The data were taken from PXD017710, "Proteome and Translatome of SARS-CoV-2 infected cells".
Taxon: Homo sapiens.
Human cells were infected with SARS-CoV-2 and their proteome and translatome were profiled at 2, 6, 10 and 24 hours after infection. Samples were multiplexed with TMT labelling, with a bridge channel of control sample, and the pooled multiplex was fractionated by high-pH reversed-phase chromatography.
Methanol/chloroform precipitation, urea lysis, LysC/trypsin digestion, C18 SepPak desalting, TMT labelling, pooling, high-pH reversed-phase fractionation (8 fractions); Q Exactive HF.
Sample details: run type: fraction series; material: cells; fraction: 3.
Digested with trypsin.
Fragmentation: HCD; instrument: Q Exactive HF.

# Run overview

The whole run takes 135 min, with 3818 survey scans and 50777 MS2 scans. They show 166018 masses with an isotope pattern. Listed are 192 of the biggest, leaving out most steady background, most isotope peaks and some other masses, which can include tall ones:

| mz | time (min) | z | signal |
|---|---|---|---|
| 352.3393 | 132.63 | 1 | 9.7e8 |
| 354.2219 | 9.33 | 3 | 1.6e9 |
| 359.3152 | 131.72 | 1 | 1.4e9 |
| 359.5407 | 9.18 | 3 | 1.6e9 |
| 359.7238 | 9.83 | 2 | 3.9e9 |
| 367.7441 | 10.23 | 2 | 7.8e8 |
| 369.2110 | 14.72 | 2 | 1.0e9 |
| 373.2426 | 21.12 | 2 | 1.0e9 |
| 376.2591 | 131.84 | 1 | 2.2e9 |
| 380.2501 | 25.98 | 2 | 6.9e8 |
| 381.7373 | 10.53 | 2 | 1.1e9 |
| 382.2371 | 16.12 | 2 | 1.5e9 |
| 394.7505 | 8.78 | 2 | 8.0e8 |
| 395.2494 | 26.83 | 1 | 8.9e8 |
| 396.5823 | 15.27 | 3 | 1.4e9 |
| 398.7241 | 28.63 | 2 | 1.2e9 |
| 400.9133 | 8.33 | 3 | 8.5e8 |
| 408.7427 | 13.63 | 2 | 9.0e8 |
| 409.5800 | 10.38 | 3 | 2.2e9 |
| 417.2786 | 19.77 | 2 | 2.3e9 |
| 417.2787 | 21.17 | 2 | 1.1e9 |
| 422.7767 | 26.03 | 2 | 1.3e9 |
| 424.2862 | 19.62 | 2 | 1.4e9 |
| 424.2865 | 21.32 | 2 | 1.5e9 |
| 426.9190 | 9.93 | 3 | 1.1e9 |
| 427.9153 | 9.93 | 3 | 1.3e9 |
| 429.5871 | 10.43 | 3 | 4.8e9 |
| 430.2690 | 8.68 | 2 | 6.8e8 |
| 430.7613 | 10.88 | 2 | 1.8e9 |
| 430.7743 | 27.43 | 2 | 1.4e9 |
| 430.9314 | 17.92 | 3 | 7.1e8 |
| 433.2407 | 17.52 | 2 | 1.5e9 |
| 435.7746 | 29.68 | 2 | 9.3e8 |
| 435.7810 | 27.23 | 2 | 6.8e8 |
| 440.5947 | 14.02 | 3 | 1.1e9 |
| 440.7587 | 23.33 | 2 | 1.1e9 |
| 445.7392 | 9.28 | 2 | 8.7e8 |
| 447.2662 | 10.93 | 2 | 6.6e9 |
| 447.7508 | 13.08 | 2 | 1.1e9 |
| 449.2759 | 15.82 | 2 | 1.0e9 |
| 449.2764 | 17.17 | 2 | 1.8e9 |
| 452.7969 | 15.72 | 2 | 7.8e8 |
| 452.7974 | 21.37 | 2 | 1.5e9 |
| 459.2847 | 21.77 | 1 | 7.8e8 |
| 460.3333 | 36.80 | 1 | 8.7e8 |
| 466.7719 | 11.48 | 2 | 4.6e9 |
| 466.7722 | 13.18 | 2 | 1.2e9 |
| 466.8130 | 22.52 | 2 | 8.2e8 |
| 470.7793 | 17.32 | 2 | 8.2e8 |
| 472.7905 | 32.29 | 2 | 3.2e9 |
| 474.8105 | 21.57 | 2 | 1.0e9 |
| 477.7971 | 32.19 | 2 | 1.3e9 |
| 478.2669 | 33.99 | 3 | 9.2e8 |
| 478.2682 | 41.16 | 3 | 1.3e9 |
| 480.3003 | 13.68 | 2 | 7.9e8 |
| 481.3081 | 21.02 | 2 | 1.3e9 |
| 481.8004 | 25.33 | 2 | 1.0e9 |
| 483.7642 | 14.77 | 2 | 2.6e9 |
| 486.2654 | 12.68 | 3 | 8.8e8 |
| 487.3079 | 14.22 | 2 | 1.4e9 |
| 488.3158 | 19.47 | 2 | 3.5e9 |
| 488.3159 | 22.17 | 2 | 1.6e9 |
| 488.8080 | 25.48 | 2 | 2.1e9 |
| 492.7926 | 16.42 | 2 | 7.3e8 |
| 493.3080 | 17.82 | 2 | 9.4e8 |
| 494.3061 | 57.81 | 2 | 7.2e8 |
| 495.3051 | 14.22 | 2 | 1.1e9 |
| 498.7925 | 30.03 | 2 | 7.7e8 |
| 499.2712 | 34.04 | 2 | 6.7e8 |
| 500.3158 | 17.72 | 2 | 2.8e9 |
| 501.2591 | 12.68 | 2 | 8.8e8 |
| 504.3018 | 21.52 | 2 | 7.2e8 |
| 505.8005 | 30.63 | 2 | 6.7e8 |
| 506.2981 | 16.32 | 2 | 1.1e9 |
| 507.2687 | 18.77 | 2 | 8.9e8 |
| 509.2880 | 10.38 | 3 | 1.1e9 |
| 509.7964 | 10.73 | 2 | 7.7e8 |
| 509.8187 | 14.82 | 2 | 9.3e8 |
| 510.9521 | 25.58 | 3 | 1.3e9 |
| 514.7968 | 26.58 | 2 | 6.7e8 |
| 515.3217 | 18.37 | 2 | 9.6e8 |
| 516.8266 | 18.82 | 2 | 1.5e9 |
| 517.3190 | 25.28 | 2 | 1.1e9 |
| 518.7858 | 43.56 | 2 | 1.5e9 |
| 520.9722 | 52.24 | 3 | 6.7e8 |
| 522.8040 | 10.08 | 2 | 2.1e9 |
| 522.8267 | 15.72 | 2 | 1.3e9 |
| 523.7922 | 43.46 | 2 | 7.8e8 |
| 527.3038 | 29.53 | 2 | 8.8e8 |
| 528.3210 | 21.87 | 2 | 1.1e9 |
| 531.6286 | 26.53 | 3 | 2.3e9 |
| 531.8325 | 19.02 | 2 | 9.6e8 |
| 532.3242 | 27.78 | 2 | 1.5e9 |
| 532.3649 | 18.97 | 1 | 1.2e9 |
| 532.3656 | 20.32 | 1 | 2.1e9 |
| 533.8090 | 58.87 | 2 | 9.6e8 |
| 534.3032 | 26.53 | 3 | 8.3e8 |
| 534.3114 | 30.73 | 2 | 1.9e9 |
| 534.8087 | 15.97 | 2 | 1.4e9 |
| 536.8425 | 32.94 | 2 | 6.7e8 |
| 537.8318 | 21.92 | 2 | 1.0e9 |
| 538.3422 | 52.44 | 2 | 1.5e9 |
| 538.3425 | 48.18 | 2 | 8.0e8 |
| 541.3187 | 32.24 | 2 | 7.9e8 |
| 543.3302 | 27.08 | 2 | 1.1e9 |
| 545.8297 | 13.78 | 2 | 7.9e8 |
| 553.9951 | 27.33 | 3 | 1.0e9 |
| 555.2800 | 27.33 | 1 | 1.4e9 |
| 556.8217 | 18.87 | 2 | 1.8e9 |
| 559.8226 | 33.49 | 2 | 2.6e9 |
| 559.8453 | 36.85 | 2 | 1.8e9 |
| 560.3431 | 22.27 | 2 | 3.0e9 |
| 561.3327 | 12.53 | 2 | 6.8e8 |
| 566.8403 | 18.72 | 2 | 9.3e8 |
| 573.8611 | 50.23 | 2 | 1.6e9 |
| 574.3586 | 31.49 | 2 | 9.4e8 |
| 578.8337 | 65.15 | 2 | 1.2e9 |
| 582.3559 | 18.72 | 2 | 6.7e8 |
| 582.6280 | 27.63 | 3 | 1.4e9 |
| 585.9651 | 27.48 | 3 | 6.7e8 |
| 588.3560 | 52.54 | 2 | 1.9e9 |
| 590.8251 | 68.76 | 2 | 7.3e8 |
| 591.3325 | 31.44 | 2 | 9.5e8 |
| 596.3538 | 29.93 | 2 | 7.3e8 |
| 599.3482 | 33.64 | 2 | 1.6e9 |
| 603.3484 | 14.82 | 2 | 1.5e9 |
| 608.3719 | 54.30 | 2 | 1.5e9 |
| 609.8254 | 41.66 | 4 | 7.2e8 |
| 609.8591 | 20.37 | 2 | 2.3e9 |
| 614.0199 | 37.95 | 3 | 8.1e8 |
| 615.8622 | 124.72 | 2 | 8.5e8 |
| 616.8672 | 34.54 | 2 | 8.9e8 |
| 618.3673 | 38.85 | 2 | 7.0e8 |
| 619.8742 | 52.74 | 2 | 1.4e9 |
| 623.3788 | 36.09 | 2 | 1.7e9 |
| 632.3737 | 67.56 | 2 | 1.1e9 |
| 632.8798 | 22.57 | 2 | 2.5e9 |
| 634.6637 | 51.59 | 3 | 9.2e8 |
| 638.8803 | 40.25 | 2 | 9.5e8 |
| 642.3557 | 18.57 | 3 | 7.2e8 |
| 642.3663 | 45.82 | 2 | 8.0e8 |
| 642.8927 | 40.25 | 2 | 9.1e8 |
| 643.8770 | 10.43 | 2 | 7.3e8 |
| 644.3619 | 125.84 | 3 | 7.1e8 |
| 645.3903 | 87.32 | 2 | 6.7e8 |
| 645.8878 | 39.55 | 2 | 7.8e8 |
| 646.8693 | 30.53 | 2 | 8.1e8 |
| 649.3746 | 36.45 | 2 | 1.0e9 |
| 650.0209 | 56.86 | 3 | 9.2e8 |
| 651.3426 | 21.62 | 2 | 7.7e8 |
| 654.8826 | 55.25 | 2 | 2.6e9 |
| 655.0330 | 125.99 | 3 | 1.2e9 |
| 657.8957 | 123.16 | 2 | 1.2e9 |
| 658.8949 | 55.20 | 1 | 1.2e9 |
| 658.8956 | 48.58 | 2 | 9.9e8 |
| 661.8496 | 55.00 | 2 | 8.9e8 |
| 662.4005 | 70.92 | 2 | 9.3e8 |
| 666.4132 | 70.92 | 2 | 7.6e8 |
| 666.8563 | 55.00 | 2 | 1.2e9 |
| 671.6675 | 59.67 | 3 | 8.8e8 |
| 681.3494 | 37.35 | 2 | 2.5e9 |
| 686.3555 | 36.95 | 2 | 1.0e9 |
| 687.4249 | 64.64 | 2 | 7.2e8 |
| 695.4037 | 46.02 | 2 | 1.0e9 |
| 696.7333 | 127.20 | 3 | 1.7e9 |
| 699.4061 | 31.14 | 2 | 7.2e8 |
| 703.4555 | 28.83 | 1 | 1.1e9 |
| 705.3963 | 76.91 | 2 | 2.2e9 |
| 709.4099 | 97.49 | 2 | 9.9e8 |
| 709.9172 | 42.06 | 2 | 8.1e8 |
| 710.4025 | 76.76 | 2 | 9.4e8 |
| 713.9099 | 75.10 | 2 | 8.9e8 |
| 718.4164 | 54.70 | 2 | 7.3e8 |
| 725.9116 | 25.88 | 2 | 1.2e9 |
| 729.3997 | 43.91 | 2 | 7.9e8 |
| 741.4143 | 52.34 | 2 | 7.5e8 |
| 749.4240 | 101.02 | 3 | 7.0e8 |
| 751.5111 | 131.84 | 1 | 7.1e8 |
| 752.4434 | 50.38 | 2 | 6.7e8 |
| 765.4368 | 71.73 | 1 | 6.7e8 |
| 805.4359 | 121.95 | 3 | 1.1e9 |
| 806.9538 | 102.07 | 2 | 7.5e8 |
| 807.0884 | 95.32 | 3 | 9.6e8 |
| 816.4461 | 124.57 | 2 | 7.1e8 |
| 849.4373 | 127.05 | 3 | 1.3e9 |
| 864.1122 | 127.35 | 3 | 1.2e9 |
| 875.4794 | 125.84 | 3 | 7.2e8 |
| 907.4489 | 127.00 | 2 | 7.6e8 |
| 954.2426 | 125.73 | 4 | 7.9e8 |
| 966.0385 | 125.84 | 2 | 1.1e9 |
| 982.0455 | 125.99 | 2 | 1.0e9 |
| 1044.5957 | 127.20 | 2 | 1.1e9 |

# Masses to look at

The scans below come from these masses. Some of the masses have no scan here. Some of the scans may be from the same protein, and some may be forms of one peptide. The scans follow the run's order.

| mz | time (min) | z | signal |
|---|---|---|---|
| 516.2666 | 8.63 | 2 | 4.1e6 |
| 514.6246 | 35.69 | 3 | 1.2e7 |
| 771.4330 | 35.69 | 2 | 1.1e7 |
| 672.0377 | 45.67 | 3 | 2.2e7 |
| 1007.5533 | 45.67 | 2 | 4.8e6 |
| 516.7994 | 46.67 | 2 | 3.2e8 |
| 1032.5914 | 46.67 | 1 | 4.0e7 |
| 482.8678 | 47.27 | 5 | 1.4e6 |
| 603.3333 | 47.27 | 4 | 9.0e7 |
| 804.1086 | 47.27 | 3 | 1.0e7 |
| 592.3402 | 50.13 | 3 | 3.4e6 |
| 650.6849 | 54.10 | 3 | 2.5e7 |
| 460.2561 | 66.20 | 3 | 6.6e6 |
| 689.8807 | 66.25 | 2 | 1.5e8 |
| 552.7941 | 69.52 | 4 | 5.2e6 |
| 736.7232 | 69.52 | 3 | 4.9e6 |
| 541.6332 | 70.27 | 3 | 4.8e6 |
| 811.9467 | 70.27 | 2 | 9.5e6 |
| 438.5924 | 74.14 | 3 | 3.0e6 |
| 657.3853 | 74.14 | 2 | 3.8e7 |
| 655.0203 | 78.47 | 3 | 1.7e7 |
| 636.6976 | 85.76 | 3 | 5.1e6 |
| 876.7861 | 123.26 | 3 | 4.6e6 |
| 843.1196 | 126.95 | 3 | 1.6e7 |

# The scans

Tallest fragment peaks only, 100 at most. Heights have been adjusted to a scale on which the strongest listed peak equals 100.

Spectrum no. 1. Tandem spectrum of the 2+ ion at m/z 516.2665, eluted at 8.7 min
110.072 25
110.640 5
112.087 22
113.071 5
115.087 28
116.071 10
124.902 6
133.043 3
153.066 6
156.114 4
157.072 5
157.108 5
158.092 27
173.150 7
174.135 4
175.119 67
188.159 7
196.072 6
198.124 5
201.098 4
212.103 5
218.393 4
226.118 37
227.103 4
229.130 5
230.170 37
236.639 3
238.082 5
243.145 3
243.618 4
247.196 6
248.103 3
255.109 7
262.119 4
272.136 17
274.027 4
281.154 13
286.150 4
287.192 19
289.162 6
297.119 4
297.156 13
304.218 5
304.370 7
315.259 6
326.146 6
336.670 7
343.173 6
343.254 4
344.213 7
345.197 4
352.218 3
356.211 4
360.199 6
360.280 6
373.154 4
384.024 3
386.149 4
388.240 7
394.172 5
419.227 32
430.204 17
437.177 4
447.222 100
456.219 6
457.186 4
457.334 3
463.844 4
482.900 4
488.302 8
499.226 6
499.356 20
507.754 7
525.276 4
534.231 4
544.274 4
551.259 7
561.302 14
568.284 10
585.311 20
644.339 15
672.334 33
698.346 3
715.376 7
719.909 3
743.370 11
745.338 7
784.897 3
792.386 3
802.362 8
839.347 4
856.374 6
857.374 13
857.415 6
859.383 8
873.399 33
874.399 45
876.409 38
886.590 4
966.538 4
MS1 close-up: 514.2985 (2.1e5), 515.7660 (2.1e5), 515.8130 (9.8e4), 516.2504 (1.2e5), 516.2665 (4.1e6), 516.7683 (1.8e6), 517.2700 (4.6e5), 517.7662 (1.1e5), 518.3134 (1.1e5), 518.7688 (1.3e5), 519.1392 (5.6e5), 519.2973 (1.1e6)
Proposed sequence: (+229.16)-GC(+57.02)PQANR, 99%
Protein: Mitotic interactor and substrate of PLK1 (MISP, Q8IVT2)
Labelled peaks:
ion	m/z
y1 +R	175.119
y2 +N	289.162
y3 +A	360.199
y5 +PQ	585.311
y6 +C(+57.02)	745.338
b1 +(+229.16)-G	287.192
b2 +C(+57.02)	447.222
b3 +P	544.274
b4 +Q	672.334
b5 +A	743.370
b6 +N	857.415
y1-H2O	157.108
y1-NH3	158.092
y2-NH3	272.136
y3-NH3	343.173
y5-NH3	568.284
a2	419.227
a4	644.339
a5	715.376
p-NH3^2	507.754
internal-PQA	297.156
internal-C(+57.02)PQ	386.149
internal-C(+57.02)PQA	457.186
immonium R-NH3	112.087
immonium C(cam)	133.043
tag ion	230.170

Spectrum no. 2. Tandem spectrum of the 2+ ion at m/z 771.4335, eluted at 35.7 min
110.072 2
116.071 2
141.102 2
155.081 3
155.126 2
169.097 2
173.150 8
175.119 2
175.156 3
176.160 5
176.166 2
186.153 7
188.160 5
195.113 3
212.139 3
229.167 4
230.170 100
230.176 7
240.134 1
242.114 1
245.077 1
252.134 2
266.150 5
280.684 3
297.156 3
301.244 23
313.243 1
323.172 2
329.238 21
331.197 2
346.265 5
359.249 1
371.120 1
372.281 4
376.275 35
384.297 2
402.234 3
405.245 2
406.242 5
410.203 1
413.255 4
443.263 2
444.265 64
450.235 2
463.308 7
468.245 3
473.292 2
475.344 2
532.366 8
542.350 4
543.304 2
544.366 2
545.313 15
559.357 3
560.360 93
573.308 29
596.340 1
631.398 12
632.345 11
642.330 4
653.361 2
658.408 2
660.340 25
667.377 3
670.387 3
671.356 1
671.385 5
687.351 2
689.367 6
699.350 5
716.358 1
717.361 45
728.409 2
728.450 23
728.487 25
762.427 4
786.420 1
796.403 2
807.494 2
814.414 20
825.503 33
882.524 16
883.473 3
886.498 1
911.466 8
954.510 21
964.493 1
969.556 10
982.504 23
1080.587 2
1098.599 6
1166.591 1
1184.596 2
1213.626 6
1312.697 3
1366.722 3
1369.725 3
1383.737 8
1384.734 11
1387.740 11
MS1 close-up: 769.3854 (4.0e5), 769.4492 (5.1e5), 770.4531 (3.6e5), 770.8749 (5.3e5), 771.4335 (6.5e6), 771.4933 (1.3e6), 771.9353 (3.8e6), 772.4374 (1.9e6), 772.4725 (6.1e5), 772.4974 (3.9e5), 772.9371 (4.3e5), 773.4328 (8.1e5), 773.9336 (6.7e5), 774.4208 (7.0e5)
Proposed sequence: (+229.16)-VDESGPPAPSK(+229.16), 99%
Protein: Sister chromatid cohesion protein PDS5 homolog A (PDS5A, Q29RF7)
Labelled peaks:
ion	m/z
y1 +K(+229.16)	376.275
y2 +S	463.308
y3 +P	560.360
y4 +A	631.398
y5 +P	728.450
y6 +P	825.503
y6^2	413.255
y7 +G	882.524
y8 +S	969.556
y9 +E	1098.599
y10 +D	1213.626
b1 +(+229.16)-V	329.238
b2 +D	444.265
b3 +E	573.308
b4 +S	660.340
b5 +G	717.361
b6 +P	814.414
b7 +P	911.466
b8 +A	982.504
b10 +PS	1166.591
y1-NH3	359.249
y3-H2O	542.350
y6-H2O	807.494
y9-H2O	1080.587
b4-H2O	642.330
b5-H2O	699.350
b6-H2O	796.403
b8-H2O	964.493
a1	301.244
a3	545.313
a4	632.345
a5	689.367
a6	786.420
a7	883.473
a8	954.510
p-H2O^2	762.427
internal-PA-CO	141.102
internal-GP	155.081
internal-PA	169.097
internal-PP	195.113
internal-SGP	242.114
internal-DE	245.077
internal-GPP	252.134
internal-PPA	266.150
internal-GPPA	323.172
internal-PPAPS	450.235
tag ion	230.170

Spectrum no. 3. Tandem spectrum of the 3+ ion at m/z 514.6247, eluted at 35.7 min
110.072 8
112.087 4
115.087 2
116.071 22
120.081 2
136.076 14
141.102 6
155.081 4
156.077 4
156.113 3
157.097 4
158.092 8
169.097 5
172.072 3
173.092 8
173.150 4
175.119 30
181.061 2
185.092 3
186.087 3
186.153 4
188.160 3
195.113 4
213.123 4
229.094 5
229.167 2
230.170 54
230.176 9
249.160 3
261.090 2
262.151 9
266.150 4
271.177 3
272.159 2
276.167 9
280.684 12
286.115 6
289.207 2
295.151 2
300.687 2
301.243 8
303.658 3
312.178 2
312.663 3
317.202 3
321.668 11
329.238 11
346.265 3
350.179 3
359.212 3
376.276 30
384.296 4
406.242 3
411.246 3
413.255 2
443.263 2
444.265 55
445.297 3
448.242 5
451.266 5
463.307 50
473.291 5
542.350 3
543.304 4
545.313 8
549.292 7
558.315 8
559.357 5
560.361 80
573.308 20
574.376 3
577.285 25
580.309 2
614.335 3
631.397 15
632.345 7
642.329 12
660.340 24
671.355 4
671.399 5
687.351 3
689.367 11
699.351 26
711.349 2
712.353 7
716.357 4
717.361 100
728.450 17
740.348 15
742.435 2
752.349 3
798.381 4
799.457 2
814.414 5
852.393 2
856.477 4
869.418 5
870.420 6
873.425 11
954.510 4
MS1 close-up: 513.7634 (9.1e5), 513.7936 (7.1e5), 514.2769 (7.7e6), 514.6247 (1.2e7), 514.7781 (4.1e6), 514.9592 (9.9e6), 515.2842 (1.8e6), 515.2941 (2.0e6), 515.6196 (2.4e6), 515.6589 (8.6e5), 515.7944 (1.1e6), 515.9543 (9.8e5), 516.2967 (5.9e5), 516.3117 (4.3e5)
Same neutral mass as scan 2, at another charge and at about the same time. The peaks in common include scan 2's b5, b6, y1, y2, y3, y4, y5 and y6^2.
Proposed sequence: (+229.16)-VDESGPPAPSK(+229.16), 99%
Protein: Sister chromatid cohesion protein PDS5 homolog A (PDS5A, Q29RF7)
Labelled peaks:
ion	m/z
y1 +K(+229.16)	376.276
y2 +S	463.307
y3 +P	560.361
y3^2	280.684
y4 +A	631.397
y5 +P	728.450
y6^2 +P	413.255
b1 +(+229.16)-V	329.238
b2 +D	444.265
b3 +E	573.308
b4 +S	660.340
b5 +G	717.361
b6 +P	814.414
y2-H2O	445.297
y3-H2O	542.350
b4-H2O	642.329
b5-H2O	699.351
a1	301.243
a3	545.313
a4	632.345
a5	689.367
internal-PA-CO	141.102
internal-GP	155.081
internal-PS-CO	157.097
internal-PA	169.097
internal-PS	185.092
internal-PP	195.113
internal-PPA	266.150
tag ion	230.170

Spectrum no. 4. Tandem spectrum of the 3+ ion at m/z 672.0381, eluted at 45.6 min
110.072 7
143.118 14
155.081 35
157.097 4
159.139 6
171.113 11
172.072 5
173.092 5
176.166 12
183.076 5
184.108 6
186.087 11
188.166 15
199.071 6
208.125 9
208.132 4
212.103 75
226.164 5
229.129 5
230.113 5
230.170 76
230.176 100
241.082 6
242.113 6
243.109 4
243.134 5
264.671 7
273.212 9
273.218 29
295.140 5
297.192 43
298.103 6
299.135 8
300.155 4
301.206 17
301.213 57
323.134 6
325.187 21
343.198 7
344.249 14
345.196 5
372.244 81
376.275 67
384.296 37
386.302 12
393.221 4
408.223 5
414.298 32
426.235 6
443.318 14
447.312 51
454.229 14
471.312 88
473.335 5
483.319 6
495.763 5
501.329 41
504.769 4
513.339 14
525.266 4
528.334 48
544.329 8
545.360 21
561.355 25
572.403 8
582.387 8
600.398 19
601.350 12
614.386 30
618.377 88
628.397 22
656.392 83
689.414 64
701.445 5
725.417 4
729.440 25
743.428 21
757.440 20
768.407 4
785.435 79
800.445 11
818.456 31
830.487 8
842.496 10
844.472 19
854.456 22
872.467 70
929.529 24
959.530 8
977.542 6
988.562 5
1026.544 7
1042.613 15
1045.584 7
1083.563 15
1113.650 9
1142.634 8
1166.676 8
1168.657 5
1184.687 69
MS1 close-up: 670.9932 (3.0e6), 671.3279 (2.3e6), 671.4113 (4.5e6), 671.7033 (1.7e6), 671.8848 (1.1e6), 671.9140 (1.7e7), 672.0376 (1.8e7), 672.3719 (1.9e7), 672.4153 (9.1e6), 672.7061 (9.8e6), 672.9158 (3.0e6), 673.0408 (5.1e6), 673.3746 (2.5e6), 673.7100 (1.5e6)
Proposed sequence: (+229.16)-AAVGQESPGGLEAGNAK(+229.16), 99%
Protein: Sister chromatid cohesion protein PDS5 homolog A (PDS5A, Q29RF7)
Labelled peaks:
ion	m/z
y1 +K(+229.16)	376.275
y2 +A	447.312
y3 +N	561.355
y4 +G	618.377
y5 +A	689.414
y6 +E	818.456
y8 +GL	988.562
y9 +G	1045.584
y10 +P	1142.634
b1 +(+229.16)-A	301.206
b2 +A	372.244
b3 +V	471.312
b4 +G	528.334
b5 +Q	656.392
b6 +E	785.435
b7 +S	872.467
b9 +PG	1026.544
b10 +G	1083.563
y3-NH3	544.329
y4-NH3	601.350
y6-H2O	800.445
b6-NH3	768.407
b7-H2O	854.456
a1	273.212
a2	344.249
a3	443.318
a5	628.397
a6	757.440
a7	844.472
internal-AV-CO	143.118
internal-PG	155.081
internal-VG	157.097
internal-AV	171.113
internal-GN	172.072
internal-GQ	186.087
internal-PGG	212.103
internal-SPG	242.113
internal-AGN	243.109
internal-LE	243.134
internal-SPGG	299.135
internal-GLE	300.155
internal-PGGL	325.187
internal-PGGLE	454.229
internal-PGGLEA	525.266
tag ion	230.170

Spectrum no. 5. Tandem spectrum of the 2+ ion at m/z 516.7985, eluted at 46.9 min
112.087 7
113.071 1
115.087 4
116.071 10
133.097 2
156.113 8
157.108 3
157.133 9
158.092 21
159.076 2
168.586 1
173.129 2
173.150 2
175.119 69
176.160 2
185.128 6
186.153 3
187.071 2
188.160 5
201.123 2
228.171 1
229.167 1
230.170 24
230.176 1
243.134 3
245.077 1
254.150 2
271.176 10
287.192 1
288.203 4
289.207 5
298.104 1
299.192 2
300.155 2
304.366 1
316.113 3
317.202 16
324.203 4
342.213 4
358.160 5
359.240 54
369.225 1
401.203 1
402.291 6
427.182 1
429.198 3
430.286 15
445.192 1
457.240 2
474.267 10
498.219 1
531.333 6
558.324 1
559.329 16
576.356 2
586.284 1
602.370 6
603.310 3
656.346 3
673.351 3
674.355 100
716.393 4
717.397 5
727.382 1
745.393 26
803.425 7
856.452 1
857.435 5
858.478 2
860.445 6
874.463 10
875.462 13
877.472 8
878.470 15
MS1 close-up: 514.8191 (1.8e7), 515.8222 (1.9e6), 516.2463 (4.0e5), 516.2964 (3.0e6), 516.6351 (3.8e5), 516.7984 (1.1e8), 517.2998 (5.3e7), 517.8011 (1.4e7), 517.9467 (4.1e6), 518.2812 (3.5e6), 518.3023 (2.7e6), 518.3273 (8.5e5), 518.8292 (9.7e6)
Proposed sequence: (+229.16)-SLEDALR, 99%
Protein: MICOS complex subunit MIC60 (IMMT, Q16891)
Labelled peaks:
ion	m/z
y1 +R	175.119
y2 +L	288.203
y3 +A	359.240
y4 +D	474.267
y5 +E	603.310
y6 +L	716.393
b1 +(+229.16)-S	317.202
b2 +L	430.286
b3 +E	559.329
b4 +D	674.355
b5 +A	745.393
b6 +L	858.478
y1-H2O	157.108
y1-NH3	158.092
y2-NH3	271.176
y3-NH3	342.213
y4-NH3	457.240
y5-NH3	586.284
b4-H2O	656.346
b5-H2O	727.382
a1	289.207
a2	402.291
a3	531.333
a5	717.397
internal-AL-CO	157.133
internal-DA-CO	159.076
internal-AL	185.128
internal-DA	187.071
internal-LE	243.134
internal-ED	245.077
internal-EDA-H2O	298.104
internal-DAL	300.155
internal-EDA	316.113
internal-LED	358.160
internal-LEDA	429.198
immonium R-NH3	112.087
tag ion	230.170

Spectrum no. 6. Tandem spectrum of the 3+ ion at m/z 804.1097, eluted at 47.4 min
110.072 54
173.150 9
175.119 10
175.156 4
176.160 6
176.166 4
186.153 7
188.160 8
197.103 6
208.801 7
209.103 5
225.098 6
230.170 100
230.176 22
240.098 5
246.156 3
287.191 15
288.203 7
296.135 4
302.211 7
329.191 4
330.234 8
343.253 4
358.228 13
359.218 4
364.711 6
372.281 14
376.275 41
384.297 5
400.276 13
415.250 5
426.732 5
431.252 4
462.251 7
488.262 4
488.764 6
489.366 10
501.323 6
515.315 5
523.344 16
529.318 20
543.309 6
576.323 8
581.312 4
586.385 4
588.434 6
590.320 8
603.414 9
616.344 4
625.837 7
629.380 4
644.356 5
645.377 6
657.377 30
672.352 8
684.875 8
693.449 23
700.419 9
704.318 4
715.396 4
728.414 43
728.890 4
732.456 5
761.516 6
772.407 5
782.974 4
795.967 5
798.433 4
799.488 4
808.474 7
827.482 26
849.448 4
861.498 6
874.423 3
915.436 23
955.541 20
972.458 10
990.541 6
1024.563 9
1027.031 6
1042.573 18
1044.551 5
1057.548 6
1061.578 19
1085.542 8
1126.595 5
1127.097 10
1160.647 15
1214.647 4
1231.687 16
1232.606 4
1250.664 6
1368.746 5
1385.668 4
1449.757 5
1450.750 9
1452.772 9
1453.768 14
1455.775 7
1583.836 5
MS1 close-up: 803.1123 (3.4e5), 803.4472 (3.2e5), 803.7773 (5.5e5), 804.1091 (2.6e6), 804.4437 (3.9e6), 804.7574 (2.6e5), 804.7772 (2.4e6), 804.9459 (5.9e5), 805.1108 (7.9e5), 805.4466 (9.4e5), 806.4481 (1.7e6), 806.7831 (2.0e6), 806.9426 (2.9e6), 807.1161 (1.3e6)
Proposed sequence: (+229.16)-GIEQAVQSHAVAEEEARK(+229.16), 99%
Protein: MICOS complex subunit MIC60 (IMMT, Q16891)
Labelled peaks:
ion	m/z
y1 +K(+229.16)	376.275
y3 +AR	603.414
y3^2	302.211
y4 +E	732.456
y5 +E	861.498
y5^2	431.252
y6 +E	990.541
y7 +A	1061.578
y8 +V	1160.647
y9 +A	1231.687
y9^2	616.344
y10 +H	1368.746
y10^2	684.875
y11 +S	1455.775
y12 +Q	1583.836
b1 +(+229.16)-G	287.191
b2 +I	400.276
b3 +E	529.318
b4 +Q	657.377
b5 +A	728.414
b6 +V	827.482
b7 +Q	955.541
b8 +S	1042.573
b9^2 +H	590.320
b10 +A	1250.664
b10^2	625.837
y3-NH3	586.385
y7-NH3	1044.551
y9-NH3	1214.647
b8-H2O	1024.563
b9-H2O^2	581.312
a2	372.281
a3	501.323
a4	629.380
a5	700.419
a6	799.488
p-NH3^3	798.433
internal-SH-CO	197.103
internal-HA	209.103
internal-SH	225.098
internal-SHA	296.135
immonium H	110.072
tag ion	230.170

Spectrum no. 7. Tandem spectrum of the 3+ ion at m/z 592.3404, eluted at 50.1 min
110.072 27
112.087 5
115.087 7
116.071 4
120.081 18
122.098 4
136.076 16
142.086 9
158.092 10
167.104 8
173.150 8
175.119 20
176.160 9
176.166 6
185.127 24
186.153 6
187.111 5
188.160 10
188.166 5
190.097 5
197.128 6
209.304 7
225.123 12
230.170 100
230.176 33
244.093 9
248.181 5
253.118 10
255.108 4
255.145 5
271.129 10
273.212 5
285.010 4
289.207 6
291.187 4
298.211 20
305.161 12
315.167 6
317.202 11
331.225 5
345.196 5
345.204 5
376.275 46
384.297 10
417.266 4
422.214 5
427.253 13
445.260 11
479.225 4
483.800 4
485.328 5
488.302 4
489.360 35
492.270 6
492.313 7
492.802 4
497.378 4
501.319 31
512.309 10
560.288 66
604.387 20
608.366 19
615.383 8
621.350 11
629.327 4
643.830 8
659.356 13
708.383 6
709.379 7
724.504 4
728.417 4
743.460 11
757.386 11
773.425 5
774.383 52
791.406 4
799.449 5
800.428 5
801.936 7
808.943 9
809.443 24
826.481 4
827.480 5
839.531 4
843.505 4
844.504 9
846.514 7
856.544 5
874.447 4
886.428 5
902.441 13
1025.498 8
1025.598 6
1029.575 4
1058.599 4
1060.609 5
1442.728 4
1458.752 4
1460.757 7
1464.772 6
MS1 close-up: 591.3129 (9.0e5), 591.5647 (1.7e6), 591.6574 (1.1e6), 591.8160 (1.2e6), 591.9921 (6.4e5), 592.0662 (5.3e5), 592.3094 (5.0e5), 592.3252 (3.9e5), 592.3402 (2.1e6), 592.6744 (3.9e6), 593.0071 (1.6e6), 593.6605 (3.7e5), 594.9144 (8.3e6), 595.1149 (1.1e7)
Proposed sequence: (+229.16)-SQDVDQLRDIK(+229.16), 99%
Protein: Sister chromatid cohesion protein PDS5 homolog A (PDS5A, Q29RF7)
Labelled peaks:
ion	m/z
y1 +K(+229.16)	376.275
y2 +I	489.360
y3 +D	604.387
y6^2 +QLR	501.319
y8^2 +VD	608.366
b1 +(+229.16)-S	317.202
b2 +Q	445.260
b3 +D	560.288
b4 +V	659.356
b5 +D	774.383
b6 +Q	902.441
b9^2 +LRD	643.830
y4-NH3	743.460
y5-NH3	856.544
y6-H2O^2	492.313
y6-NH3^2	492.802
b2-H2O	427.253
a1	289.207
a2	417.266
a6	874.447
immonium R-NH3	112.087
tag ion	230.170

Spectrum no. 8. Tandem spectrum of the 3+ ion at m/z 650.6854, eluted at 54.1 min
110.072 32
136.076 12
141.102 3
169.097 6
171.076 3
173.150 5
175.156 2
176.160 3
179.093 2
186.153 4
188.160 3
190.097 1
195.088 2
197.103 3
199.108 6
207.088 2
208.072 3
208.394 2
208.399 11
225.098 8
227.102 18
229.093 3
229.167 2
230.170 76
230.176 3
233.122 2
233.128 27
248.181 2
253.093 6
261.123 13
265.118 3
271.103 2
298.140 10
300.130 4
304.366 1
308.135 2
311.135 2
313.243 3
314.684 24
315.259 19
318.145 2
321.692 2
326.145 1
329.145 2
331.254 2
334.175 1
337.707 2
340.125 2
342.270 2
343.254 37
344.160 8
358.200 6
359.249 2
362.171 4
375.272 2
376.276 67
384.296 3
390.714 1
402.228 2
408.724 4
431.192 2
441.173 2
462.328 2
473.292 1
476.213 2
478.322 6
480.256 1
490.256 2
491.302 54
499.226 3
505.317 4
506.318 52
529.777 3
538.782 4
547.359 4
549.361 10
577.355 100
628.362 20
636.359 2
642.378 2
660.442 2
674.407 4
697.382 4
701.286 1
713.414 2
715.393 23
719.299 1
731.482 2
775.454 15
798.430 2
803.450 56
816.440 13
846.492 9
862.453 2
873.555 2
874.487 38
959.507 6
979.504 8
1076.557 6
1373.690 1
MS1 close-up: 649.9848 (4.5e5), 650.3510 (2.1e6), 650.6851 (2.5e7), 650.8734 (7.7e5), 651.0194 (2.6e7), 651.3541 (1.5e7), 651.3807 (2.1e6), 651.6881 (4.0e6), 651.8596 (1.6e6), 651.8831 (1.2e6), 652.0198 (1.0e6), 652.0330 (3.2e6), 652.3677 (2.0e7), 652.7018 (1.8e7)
Proposed sequence: (+229.16)-IYAPEAPYTSHDK(+229.16), 99%
Protein: Sister chromatid cohesion protein PDS5 homolog A (PDS5A, Q29RF7)
Labelled peaks:
ion	m/z
y1 +K(+229.16)	376.276
y2 +D	491.302
y3 +H	628.362
y3^2	314.684
y4 +S	715.393
y4^2	358.200
y5 +T	816.440
y5^2	408.724
y6 +Y	979.504
y6^2	490.256
y7 +P	1076.557
y7^2	538.782
y10 +PEA	1373.690
b1 +(+229.16)-I	343.254
b2 +Y	506.318
b3 +A	577.355
b4 +P	674.407
b5 +E	803.450
b6 +A	874.487
y1-NH3	359.249
y2-H2O	473.292
y4-H2O	697.382
y5-H2O	798.430
y7-H2O^2	529.777
a1	315.259
a2	478.322
a3	549.361
a5	775.454
a6	846.492
internal-AP-CO	141.102
internal-AP	169.097
internal-SH-CO	197.103
internal-PE-CO	199.108
internal-SH-H2O	207.088
internal-SH	225.098
internal-PE	227.102
internal-PY-CO	233.128
internal-HD	253.093
internal-PY	261.123
internal-YT	265.118
internal-APE	298.140
internal-TSH-H2O	308.135
internal-TSH	326.145
internal-SHD	340.125
internal-PYT-H2O	344.160
internal-PYT	362.171
internal-TSHD	441.173
internal-PYTSHD	701.286
immonium H	110.072
immonium Y	136.076
tag ion	230.170

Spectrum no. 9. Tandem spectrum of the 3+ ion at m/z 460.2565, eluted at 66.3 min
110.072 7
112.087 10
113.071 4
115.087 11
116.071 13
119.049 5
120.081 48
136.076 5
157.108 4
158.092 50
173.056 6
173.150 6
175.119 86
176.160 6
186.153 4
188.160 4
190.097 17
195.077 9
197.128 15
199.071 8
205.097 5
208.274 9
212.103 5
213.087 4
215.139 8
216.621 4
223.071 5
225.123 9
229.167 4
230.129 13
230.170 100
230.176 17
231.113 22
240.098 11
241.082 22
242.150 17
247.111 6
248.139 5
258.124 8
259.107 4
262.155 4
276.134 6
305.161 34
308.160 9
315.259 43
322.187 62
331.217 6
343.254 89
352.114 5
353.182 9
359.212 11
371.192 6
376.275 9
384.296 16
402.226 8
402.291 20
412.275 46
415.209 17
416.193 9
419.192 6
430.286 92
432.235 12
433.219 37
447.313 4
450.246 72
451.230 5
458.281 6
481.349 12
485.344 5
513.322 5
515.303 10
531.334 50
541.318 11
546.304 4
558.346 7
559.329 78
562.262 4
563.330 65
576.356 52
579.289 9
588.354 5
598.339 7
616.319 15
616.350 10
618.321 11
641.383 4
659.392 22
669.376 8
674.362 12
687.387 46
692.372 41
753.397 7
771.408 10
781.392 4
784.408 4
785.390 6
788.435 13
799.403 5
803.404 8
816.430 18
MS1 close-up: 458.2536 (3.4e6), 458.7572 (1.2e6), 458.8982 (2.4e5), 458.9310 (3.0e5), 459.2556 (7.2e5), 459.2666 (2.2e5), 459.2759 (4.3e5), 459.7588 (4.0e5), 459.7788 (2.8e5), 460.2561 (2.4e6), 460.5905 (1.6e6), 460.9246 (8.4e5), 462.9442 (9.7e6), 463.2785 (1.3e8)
Proposed sequence: (+229.16)-LSEQELQFR, 99%
Protein: MICOS complex subunit MIC60 (IMMT, Q16891)
Labelled peaks:
ion	m/z
y1 +R	175.119
y2 +F	322.187
y3 +Q	450.246
y4 +L	563.330
y5 +E	692.372
b1 +(+229.16)-L	343.254
b2 +S	430.286
b3 +E	559.329
b4 +Q	687.387
b5 +E	816.430
y1-H2O	157.108
y1-NH3	158.092
y2-NH3	305.161
y3-H2O	432.235
y3-NH3	433.219
y4-NH3	546.304
y5-H2O	674.362
y6-NH3	803.404
b2-H2O	412.275
b3-H2O	541.318
b4-H2O	669.376
b5-NH3	799.403
a1	315.259
a2	402.291
a3	531.334
a4	659.392
a5	788.435
internal-LQ	242.150
internal-QF-CO	248.139
internal-QF	276.134
internal-QEL-H2O	353.182
internal-QEL	371.192
immonium R-NH3	112.087
immonium F	120.081
tag ion	230.170

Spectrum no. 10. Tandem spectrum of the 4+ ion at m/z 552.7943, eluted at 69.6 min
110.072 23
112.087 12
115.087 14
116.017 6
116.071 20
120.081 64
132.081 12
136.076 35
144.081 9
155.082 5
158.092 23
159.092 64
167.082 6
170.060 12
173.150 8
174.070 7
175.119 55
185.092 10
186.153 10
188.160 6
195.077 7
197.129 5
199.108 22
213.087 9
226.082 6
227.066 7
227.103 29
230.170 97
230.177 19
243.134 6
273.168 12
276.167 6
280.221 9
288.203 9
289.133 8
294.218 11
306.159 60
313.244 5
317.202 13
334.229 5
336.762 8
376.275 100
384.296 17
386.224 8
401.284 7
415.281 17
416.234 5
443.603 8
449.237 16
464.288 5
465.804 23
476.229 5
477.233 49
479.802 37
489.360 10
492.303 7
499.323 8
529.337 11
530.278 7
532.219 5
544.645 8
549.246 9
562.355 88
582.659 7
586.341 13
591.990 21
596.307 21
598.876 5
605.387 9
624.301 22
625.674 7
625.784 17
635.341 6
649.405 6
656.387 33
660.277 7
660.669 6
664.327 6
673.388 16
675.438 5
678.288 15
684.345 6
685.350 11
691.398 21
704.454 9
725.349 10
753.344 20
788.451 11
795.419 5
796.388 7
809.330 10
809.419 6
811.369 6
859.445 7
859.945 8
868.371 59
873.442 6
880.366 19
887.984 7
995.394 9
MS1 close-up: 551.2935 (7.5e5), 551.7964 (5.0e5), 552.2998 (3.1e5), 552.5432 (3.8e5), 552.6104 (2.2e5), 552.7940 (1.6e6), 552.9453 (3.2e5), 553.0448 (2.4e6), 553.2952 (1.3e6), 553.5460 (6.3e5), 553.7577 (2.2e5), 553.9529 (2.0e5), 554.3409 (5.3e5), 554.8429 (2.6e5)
Proposed sequence: (+229.16)-K(+229.16)IEEVRDAMENEMR, 99%
Protein: MICOS complex subunit MIC60 (IMMT, Q16891)
Labelled peaks:
ion	m/z
y1 +R	175.119
y2 +M	306.159
y4 +NE	549.246
y5 +E	678.288
y6 +M	809.330
y7 +A	880.366
y8 +D	995.394
y10^2 +VR	625.784
y13^2 +IEE	811.369
b1^2 +(+229.16)-K(+229.16)	294.218
b3^2 +IE	415.281
b4^2 +E	479.802
b5^2 +V	529.337
b7^3 +RD	443.603
b11^3	591.990
y1-NH3	158.092
y2-NH3	289.133
y4-NH3	532.219
y5-H2O	660.277
b6-NH3^2	598.876
b7-NH3^2	656.387
immonium R-NH3	112.087
tag ion	230.170
Likely co-fragmented peptide: (+229.16)-SC(+57.02)FEDPEWK(+229.16) [z=3] - y1 376.275, b2 477.233, y2 562.355, b3 624.301, y3 691.398, b4 753.344, y4 788.451, b5 868.371

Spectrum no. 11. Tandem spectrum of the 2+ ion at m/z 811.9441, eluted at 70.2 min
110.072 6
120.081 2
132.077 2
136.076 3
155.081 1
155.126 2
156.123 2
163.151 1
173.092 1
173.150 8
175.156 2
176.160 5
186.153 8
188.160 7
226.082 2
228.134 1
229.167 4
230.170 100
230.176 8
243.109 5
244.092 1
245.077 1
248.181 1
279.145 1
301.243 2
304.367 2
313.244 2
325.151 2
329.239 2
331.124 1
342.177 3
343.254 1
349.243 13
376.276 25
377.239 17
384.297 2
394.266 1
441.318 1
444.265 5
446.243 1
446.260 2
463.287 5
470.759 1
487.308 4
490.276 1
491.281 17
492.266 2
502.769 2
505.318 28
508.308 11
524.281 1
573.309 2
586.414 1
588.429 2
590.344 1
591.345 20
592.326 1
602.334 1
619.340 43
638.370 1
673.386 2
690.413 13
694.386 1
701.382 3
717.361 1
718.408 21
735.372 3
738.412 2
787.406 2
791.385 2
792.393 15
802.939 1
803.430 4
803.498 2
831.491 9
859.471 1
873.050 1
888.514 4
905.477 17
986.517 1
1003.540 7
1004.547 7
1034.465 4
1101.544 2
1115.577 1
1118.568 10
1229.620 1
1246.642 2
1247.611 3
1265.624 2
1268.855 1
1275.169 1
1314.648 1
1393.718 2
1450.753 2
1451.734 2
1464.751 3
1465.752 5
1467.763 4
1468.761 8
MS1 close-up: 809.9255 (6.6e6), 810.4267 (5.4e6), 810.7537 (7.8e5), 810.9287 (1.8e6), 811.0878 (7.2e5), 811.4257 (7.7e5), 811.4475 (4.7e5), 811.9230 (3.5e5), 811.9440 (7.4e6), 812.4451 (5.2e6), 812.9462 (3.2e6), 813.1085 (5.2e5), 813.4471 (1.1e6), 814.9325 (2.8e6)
Proposed sequence: (+229.16)-FNQVLGDDEK(+229.16), 99%
Protein: Sister chromatid cohesion protein PDS5 homolog A (PDS5A, Q29RF7)
Labelled peaks:
ion	m/z
y1 +K(+229.16)	376.276
y2 +E	505.318
y4 +DD	735.372
y5 +G	792.393
y6 +L	905.477
y7 +V	1004.547
y9 +NQ	1246.642
b1 +(+229.16)-F	377.239
b2 +N	491.281
b3 +Q	619.340
b4 +V	718.408
b5 +L	831.491
b6 +G	888.514
b7 +D	1003.540
b8 +D	1118.568
b9 +E	1247.611
y2-H2O	487.308
y3-H2O	602.334
y4-H2O	717.361
y8-NH3	1115.577
b4-NH3	701.382
b7-NH3	986.517
b8-NH3	1101.544
a1	349.243
a2	463.287
a3	591.345
a4	690.413
a5	803.498
p-H2O^2	802.939
p-NH3^2	803.430
internal-QV	228.134
internal-NQ	243.109
internal-DE	245.077
internal-NQV	342.177
immonium F	120.081
tag ion	230.170
Likely co-fragmented peptide: (+229.16)-VDEMSQDIVK(+229.16) [z=2] - b2 444.265, b3 573.309, y3 588.429, b5 791.385, b7 1034.465

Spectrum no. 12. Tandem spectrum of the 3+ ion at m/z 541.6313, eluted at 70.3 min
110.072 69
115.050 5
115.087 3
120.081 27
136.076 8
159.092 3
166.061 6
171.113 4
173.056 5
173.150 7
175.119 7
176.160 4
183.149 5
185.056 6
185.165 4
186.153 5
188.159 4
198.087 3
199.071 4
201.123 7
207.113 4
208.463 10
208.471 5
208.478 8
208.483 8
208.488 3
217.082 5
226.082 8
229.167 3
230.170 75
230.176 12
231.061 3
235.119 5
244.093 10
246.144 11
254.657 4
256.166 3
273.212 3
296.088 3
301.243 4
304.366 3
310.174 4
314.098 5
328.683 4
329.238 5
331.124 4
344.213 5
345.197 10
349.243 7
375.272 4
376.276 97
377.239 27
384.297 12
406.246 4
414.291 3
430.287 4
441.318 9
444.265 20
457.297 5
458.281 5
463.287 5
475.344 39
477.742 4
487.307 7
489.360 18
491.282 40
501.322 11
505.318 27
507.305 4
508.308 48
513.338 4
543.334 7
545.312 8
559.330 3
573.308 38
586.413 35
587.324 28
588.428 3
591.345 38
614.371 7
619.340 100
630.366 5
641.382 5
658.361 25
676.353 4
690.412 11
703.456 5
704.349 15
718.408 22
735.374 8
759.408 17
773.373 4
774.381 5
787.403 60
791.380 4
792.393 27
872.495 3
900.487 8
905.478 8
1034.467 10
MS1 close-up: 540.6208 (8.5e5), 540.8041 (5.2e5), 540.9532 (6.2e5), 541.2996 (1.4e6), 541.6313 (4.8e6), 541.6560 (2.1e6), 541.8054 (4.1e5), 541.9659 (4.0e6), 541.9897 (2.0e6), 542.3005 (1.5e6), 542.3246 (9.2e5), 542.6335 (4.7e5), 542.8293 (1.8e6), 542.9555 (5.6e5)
The same neutral mass as scan 11, at another charge and at about the same time. Shared peaks include that scan's b2, b3, b4, y1, y2, y4, y5 and y6.
Proposed sequence: (+229.16)-FNQVLGDDEK(+229.16), 99%
Protein: Sister chromatid cohesion protein PDS5 homolog A (PDS5A, Q29RF7)
Labelled peaks:
ion	m/z
y1 +K(+229.16)	376.276
y2 +E	505.318
y4 +DD	735.374
y5 +G	792.393
y6 +L	905.478
b1 +(+229.16)-F	377.239
b2 +N	491.282
b3 +Q	619.340
b4 +V	718.408
y2-H2O	487.307
y5-H2O	774.381
a1	349.243
a2	463.287
a3	591.345
a4	690.412
immonium F	120.081
tag ion	230.170

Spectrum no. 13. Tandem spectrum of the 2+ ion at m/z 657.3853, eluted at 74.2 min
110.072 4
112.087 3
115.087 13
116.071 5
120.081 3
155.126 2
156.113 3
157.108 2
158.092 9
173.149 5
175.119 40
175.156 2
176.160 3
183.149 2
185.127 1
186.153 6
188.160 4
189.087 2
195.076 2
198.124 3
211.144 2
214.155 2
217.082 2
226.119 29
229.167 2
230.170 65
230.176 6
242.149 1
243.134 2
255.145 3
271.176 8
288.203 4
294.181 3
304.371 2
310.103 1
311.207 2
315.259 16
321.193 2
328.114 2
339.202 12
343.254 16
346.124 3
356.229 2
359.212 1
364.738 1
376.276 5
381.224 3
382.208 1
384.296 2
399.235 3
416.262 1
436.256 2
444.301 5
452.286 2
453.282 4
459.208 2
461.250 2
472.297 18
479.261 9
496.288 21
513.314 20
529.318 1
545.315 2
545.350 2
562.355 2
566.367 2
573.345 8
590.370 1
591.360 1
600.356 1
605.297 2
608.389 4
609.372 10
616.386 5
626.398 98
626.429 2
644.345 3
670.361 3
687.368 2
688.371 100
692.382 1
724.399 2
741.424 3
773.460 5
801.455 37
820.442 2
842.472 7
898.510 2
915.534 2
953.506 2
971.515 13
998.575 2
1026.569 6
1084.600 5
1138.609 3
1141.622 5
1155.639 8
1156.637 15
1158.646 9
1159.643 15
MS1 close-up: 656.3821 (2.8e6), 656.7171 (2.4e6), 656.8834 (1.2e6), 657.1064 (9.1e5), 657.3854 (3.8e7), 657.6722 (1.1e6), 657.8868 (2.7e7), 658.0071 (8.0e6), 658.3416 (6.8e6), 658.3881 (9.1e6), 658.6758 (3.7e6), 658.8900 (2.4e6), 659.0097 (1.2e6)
Proposed sequence: (+229.16)-IETDLPQIR, 99%
Protein: Sister chromatid cohesion protein PDS5 homolog A (PDS5A, Q29RF7)
Labelled peaks:
ion	m/z
y1 +R	175.119
y2 +I	288.203
y3 +Q	416.262
y4 +P	513.314
y5 +L	626.398
y6 +D	741.424
y7 +T	842.472
y8 +E	971.515
b1 +(+229.16)-I	343.254
b2 +E	472.297
b3 +T	573.345
b4 +D	688.371
b5 +L	801.455
b6 +P	898.510
b7 +Q	1026.569
y1-H2O	157.108
y1-NH3	158.092
y2-NH3	271.176
y3-NH3	399.235
y4-NH3	496.288
y5-NH3	609.372
y6-NH3	724.399
y8-H2O	953.506
b4-H2O	670.361
a1	315.259
a2	444.301
a3	545.350
a5	773.460
a7	998.575
internal-LP-CO	183.149
internal-TD-CO	189.087
internal-PQ-CO	198.124
internal-LP	211.144
internal-QI-CO	214.155
internal-TD	217.082
internal-PQ	226.119
internal-QI	242.149
internal-ETD-H2O	328.114
internal-LPQ	339.202
internal-ETD	346.124
internal-LPQI	452.286
internal-ETDL	459.208
immonium R-NH3	112.087
tag ion	230.170

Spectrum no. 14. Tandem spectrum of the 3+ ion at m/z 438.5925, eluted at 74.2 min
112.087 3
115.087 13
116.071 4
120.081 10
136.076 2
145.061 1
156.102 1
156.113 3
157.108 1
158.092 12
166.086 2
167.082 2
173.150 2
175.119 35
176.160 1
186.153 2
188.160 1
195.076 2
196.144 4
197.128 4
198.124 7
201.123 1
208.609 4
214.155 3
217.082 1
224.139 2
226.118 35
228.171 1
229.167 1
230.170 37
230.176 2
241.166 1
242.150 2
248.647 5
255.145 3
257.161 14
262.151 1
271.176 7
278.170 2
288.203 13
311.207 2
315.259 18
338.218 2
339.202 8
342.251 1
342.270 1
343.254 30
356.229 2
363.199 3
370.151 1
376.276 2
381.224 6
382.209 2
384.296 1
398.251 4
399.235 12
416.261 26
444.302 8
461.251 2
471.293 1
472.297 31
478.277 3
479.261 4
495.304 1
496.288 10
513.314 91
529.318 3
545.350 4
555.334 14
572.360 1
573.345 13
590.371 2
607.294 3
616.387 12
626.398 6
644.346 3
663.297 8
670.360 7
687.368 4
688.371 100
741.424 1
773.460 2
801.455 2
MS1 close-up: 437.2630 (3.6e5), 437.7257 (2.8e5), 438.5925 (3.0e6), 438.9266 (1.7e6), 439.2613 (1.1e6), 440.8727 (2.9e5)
The same neutral mass as scan 13, at another charge and at about the same time. Shared peaks include scan 13's b4, b5, y1, y2, y3, y4, y5 and y6.
Proposed sequence: (+229.16)-IETDLPQIR, 99%
Protein: Sister chromatid cohesion protein PDS5 homolog A (PDS5A, Q29RF7)
Labelled peaks:
ion	m/z
y1 +R	175.119
y2 +I	288.203
y3 +Q	416.261
y4 +P	513.314
y4^2	257.161
y5 +L	626.398
y6 +D	741.424
b1 +(+229.16)-I	343.254
b2 +E	472.297
b3 +T	573.345
b4 +D	688.371
b5 +L	801.455
y1-H2O	157.108
y1-NH3	158.092
y2-NH3	271.176
y3-H2O	398.251
y3-NH3	399.235
y4-H2O	495.304
y4-NH3	496.288
y4-NH3^2	248.647
b3-H2O	555.334
b4-H2O	670.360
a1	315.259
a2	444.302
a3	545.350
a5	773.460
internal-PQ-CO	198.124
internal-QI-CO	214.155
internal-TD	217.082
internal-PQ	226.118
internal-QI	242.150
internal-LPQ	339.202
immonium R-NH3	112.087
tag ion	230.170

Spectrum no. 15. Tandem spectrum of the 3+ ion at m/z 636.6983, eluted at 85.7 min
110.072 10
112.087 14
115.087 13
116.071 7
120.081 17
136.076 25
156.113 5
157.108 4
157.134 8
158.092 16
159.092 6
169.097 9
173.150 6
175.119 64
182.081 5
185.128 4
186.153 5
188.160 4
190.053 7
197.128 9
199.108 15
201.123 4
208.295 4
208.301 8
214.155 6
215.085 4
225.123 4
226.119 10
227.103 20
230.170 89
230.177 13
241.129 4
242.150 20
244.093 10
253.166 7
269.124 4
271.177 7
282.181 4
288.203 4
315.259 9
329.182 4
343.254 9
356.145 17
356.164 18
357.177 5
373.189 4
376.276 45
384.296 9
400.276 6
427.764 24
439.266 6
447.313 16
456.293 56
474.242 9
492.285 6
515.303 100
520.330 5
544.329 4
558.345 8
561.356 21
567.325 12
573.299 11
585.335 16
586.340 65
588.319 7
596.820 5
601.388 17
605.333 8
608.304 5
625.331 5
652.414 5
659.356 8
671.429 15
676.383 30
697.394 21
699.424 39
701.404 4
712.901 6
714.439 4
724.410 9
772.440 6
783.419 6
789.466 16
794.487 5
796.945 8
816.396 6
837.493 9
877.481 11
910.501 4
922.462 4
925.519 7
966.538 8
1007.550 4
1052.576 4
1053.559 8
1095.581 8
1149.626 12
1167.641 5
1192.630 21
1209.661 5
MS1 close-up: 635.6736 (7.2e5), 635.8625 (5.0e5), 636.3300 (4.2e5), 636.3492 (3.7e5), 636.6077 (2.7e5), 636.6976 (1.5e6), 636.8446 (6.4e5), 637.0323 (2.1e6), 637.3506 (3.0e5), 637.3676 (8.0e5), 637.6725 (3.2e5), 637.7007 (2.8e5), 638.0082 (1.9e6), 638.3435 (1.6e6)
Proposed sequence: (+229.16)-LGDALPEEIREPALR, 99%
Protein: Kinetochore-associated protein NSL1 homolog (NSL1, Q96IY1)
Labelled peaks:
ion	m/z
y1 +R	175.119
y2 +L	288.203
y4 +PA	456.293
y5 +E	585.335
y7^2 +IR	427.764
y8^2 +E	492.285
y10 +PE	1209.661
y10^2	605.333
y12^2 +AL	697.394
y14^2 +GD	783.419
b1 +(+229.16)-L	343.254
b2 +G	400.276
b3 +D	515.303
b4 +A	586.340
b5 +L	699.424
b7 +PE	925.519
b9 +EI	1167.641
y1-H2O	157.108
y1-NH3	158.092
y2-NH3	271.177
y4-NH3	439.266
y5-H2O	567.325
y6-NH3	724.410
y7-NH3	837.493
y8-NH3	966.538
y9-NH3	1095.581
y10-NH3	1192.630
y10-NH3^2	596.820
b9-H2O	1149.626
a1	315.259
a4	558.345
a5	671.429
internal-AL-CO	157.134
internal-PA	169.097
internal-AL	185.128
internal-PE-CO	199.108
internal-PE	227.103
internal-GDA	244.093
internal-ALP	282.181
internal-PEE	356.145
internal-GDAL	357.177
internal-PEEIR	625.331
immonium R-NH3	112.087
tag ion	230.170

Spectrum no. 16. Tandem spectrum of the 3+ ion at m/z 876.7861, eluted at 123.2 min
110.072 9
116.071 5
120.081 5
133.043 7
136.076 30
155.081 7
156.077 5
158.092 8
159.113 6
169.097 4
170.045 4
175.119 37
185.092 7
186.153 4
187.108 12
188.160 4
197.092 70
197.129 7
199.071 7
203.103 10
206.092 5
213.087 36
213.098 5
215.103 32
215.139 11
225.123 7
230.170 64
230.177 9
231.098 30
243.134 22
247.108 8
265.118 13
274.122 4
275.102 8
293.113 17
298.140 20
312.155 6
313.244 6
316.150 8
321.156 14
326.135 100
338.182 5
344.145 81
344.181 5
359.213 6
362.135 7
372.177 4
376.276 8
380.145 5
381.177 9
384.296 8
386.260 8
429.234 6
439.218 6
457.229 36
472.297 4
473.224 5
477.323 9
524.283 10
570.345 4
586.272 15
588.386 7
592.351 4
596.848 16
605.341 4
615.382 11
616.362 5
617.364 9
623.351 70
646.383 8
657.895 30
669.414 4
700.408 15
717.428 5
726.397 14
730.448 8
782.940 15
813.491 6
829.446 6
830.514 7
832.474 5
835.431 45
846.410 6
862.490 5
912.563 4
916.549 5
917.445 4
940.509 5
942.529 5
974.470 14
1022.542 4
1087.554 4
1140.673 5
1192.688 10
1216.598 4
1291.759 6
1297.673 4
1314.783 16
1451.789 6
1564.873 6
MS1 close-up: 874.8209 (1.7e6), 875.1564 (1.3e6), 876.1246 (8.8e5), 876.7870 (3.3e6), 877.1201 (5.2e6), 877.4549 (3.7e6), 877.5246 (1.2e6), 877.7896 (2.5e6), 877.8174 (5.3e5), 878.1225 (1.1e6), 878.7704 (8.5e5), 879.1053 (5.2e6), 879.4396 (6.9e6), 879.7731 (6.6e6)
Proposed sequence: (+42.01)-ATELEYESVLC(+57.02)VK(+229.16)PDVSVYR, 99%
Protein: Adaptin ear-binding coat-associated protein 1 (NECAP1, Q8NC96)
Labelled peaks:
ion	m/z
y1 +R	175.119
y2 +Y	338.182
y4 +SV	524.283
y5 +V	623.351
y7 +PD	835.431
y8 +K(+229.16)	1192.688
y8^2	596.848
y9 +V	1291.759
y9^2	646.383
y10 +C(+57.02)	1451.789
y10^2	726.397
y11 +L	1564.873
y11^2	782.940
y12^2 +V	832.474
y14^2 +ES	940.509
b2 +(+42.01)-AT	215.103
b3 +E	344.145
b4 +L	457.229
b5 +E	586.272
y1-NH3	158.092
y2-NH3	321.156
y5-H2O	605.341
b2-H2O	197.092
b3-H2O	326.135
b4-H2O	439.218
b17-H2O^2	1087.554
a2	187.108
a3	316.150
a4	429.234
internal-PD-CO	185.092
internal-TE-CO	203.103
internal-PD	213.087
internal-EL-CO	215.139
internal-EL-H2O	225.123
internal-TE	231.098
internal-EL	243.134
internal-EY-CO	265.118
internal-LC(+57.02)	274.122
internal-EY-H2O	275.102
internal-EY	293.113
internal-PDV	312.155
internal-TEL	344.181
internal-YES-H2O	362.135
internal-ELE	372.177
internal-YES	380.145
internal-TELE	473.224
internal-K(+229.16)PD	570.345
internal-C(+57.02)VK(+229.16)	617.364
internal-VK(+229.16)PD	669.414
internal-LC(+57.02)VK(+229.16)	730.448
immonium C(cam)	133.043
immonium Y	136.076
tag ion	230.170

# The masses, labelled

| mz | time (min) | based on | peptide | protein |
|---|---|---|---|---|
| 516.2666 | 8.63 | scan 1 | (+229.16)-GC(+57.02)PQANR | MISP |
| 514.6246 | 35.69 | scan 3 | (+229.16)-VDESGPPAPSK(+229.16) | PDS5A |
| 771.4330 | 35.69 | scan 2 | (+229.16)-VDESGPPAPSK(+229.16) | PDS5A |
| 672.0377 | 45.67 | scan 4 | (+229.16)-AAVGQESPGGLEAGNAK(+229.16) | PDS5A |
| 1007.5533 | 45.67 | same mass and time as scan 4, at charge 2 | (+229.16)-AAVGQESPGGLEAGNAK(+229.16) | PDS5A |
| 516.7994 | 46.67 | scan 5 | (+229.16)-SLEDALR | IMMT |
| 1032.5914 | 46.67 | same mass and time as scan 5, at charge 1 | (+229.16)-SLEDALR | IMMT |
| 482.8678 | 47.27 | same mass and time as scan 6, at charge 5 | (+229.16)-GIEQAVQSHAVAEEEARK(+229.16) | IMMT |
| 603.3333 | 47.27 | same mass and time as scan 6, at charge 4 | (+229.16)-GIEQAVQSHAVAEEEARK(+229.16) | IMMT |
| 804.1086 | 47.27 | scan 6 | (+229.16)-GIEQAVQSHAVAEEEARK(+229.16) | IMMT |
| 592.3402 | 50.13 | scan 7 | (+229.16)-SQDVDQLRDIK(+229.16) | PDS5A |
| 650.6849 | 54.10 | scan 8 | (+229.16)-IYAPEAPYTSHDK(+229.16) | PDS5A |
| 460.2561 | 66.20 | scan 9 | (+229.16)-LSEQELQFR | IMMT |
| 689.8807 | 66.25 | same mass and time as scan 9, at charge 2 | (+229.16)-LSEQELQFR | IMMT |
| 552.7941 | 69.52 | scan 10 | (+229.16)-K(+229.16)IEEVRDAMENEMR | IMMT |
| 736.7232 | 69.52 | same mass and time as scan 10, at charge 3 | (+229.16)-K(+229.16)IEEVRDAMENEMR | IMMT |
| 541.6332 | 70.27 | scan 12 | (+229.16)-FNQVLGDDEK(+229.16) | PDS5A |
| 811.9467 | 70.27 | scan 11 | (+229.16)-FNQVLGDDEK(+229.16) | PDS5A |
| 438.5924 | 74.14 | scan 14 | (+229.16)-IETDLPQIR | PDS5A |
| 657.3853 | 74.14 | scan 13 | (+229.16)-IETDLPQIR | PDS5A |
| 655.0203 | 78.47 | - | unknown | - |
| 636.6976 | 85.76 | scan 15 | (+229.16)-LGDALPEEIREPALR | NSL1 |
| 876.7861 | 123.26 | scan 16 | (+42.01)-ATELEYESVLC(+57.02)VK(+229.16)PDVSVYR | NECAP1 |
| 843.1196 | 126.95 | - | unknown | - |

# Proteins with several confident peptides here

- Scans 2, 3, 4, 7, 8, 11, 12, 13 and 14: 6 peptides of Sister chromatid cohesion protein PDS5 homolog A (PDS5A, Q29RF7). These scans cover residues 100-112, 559-568, 709-717, 1018-1028, 1257-1267 and 1299-1315 of its 1337 residues.
- Scans 5, 6, 9 and 10: 4 peptides of MICOS complex subunit MIC60 (IMMT, Q16891). These scans cover residues 223-229, 467-480, 517-525 and 548-565 of its 758 residues.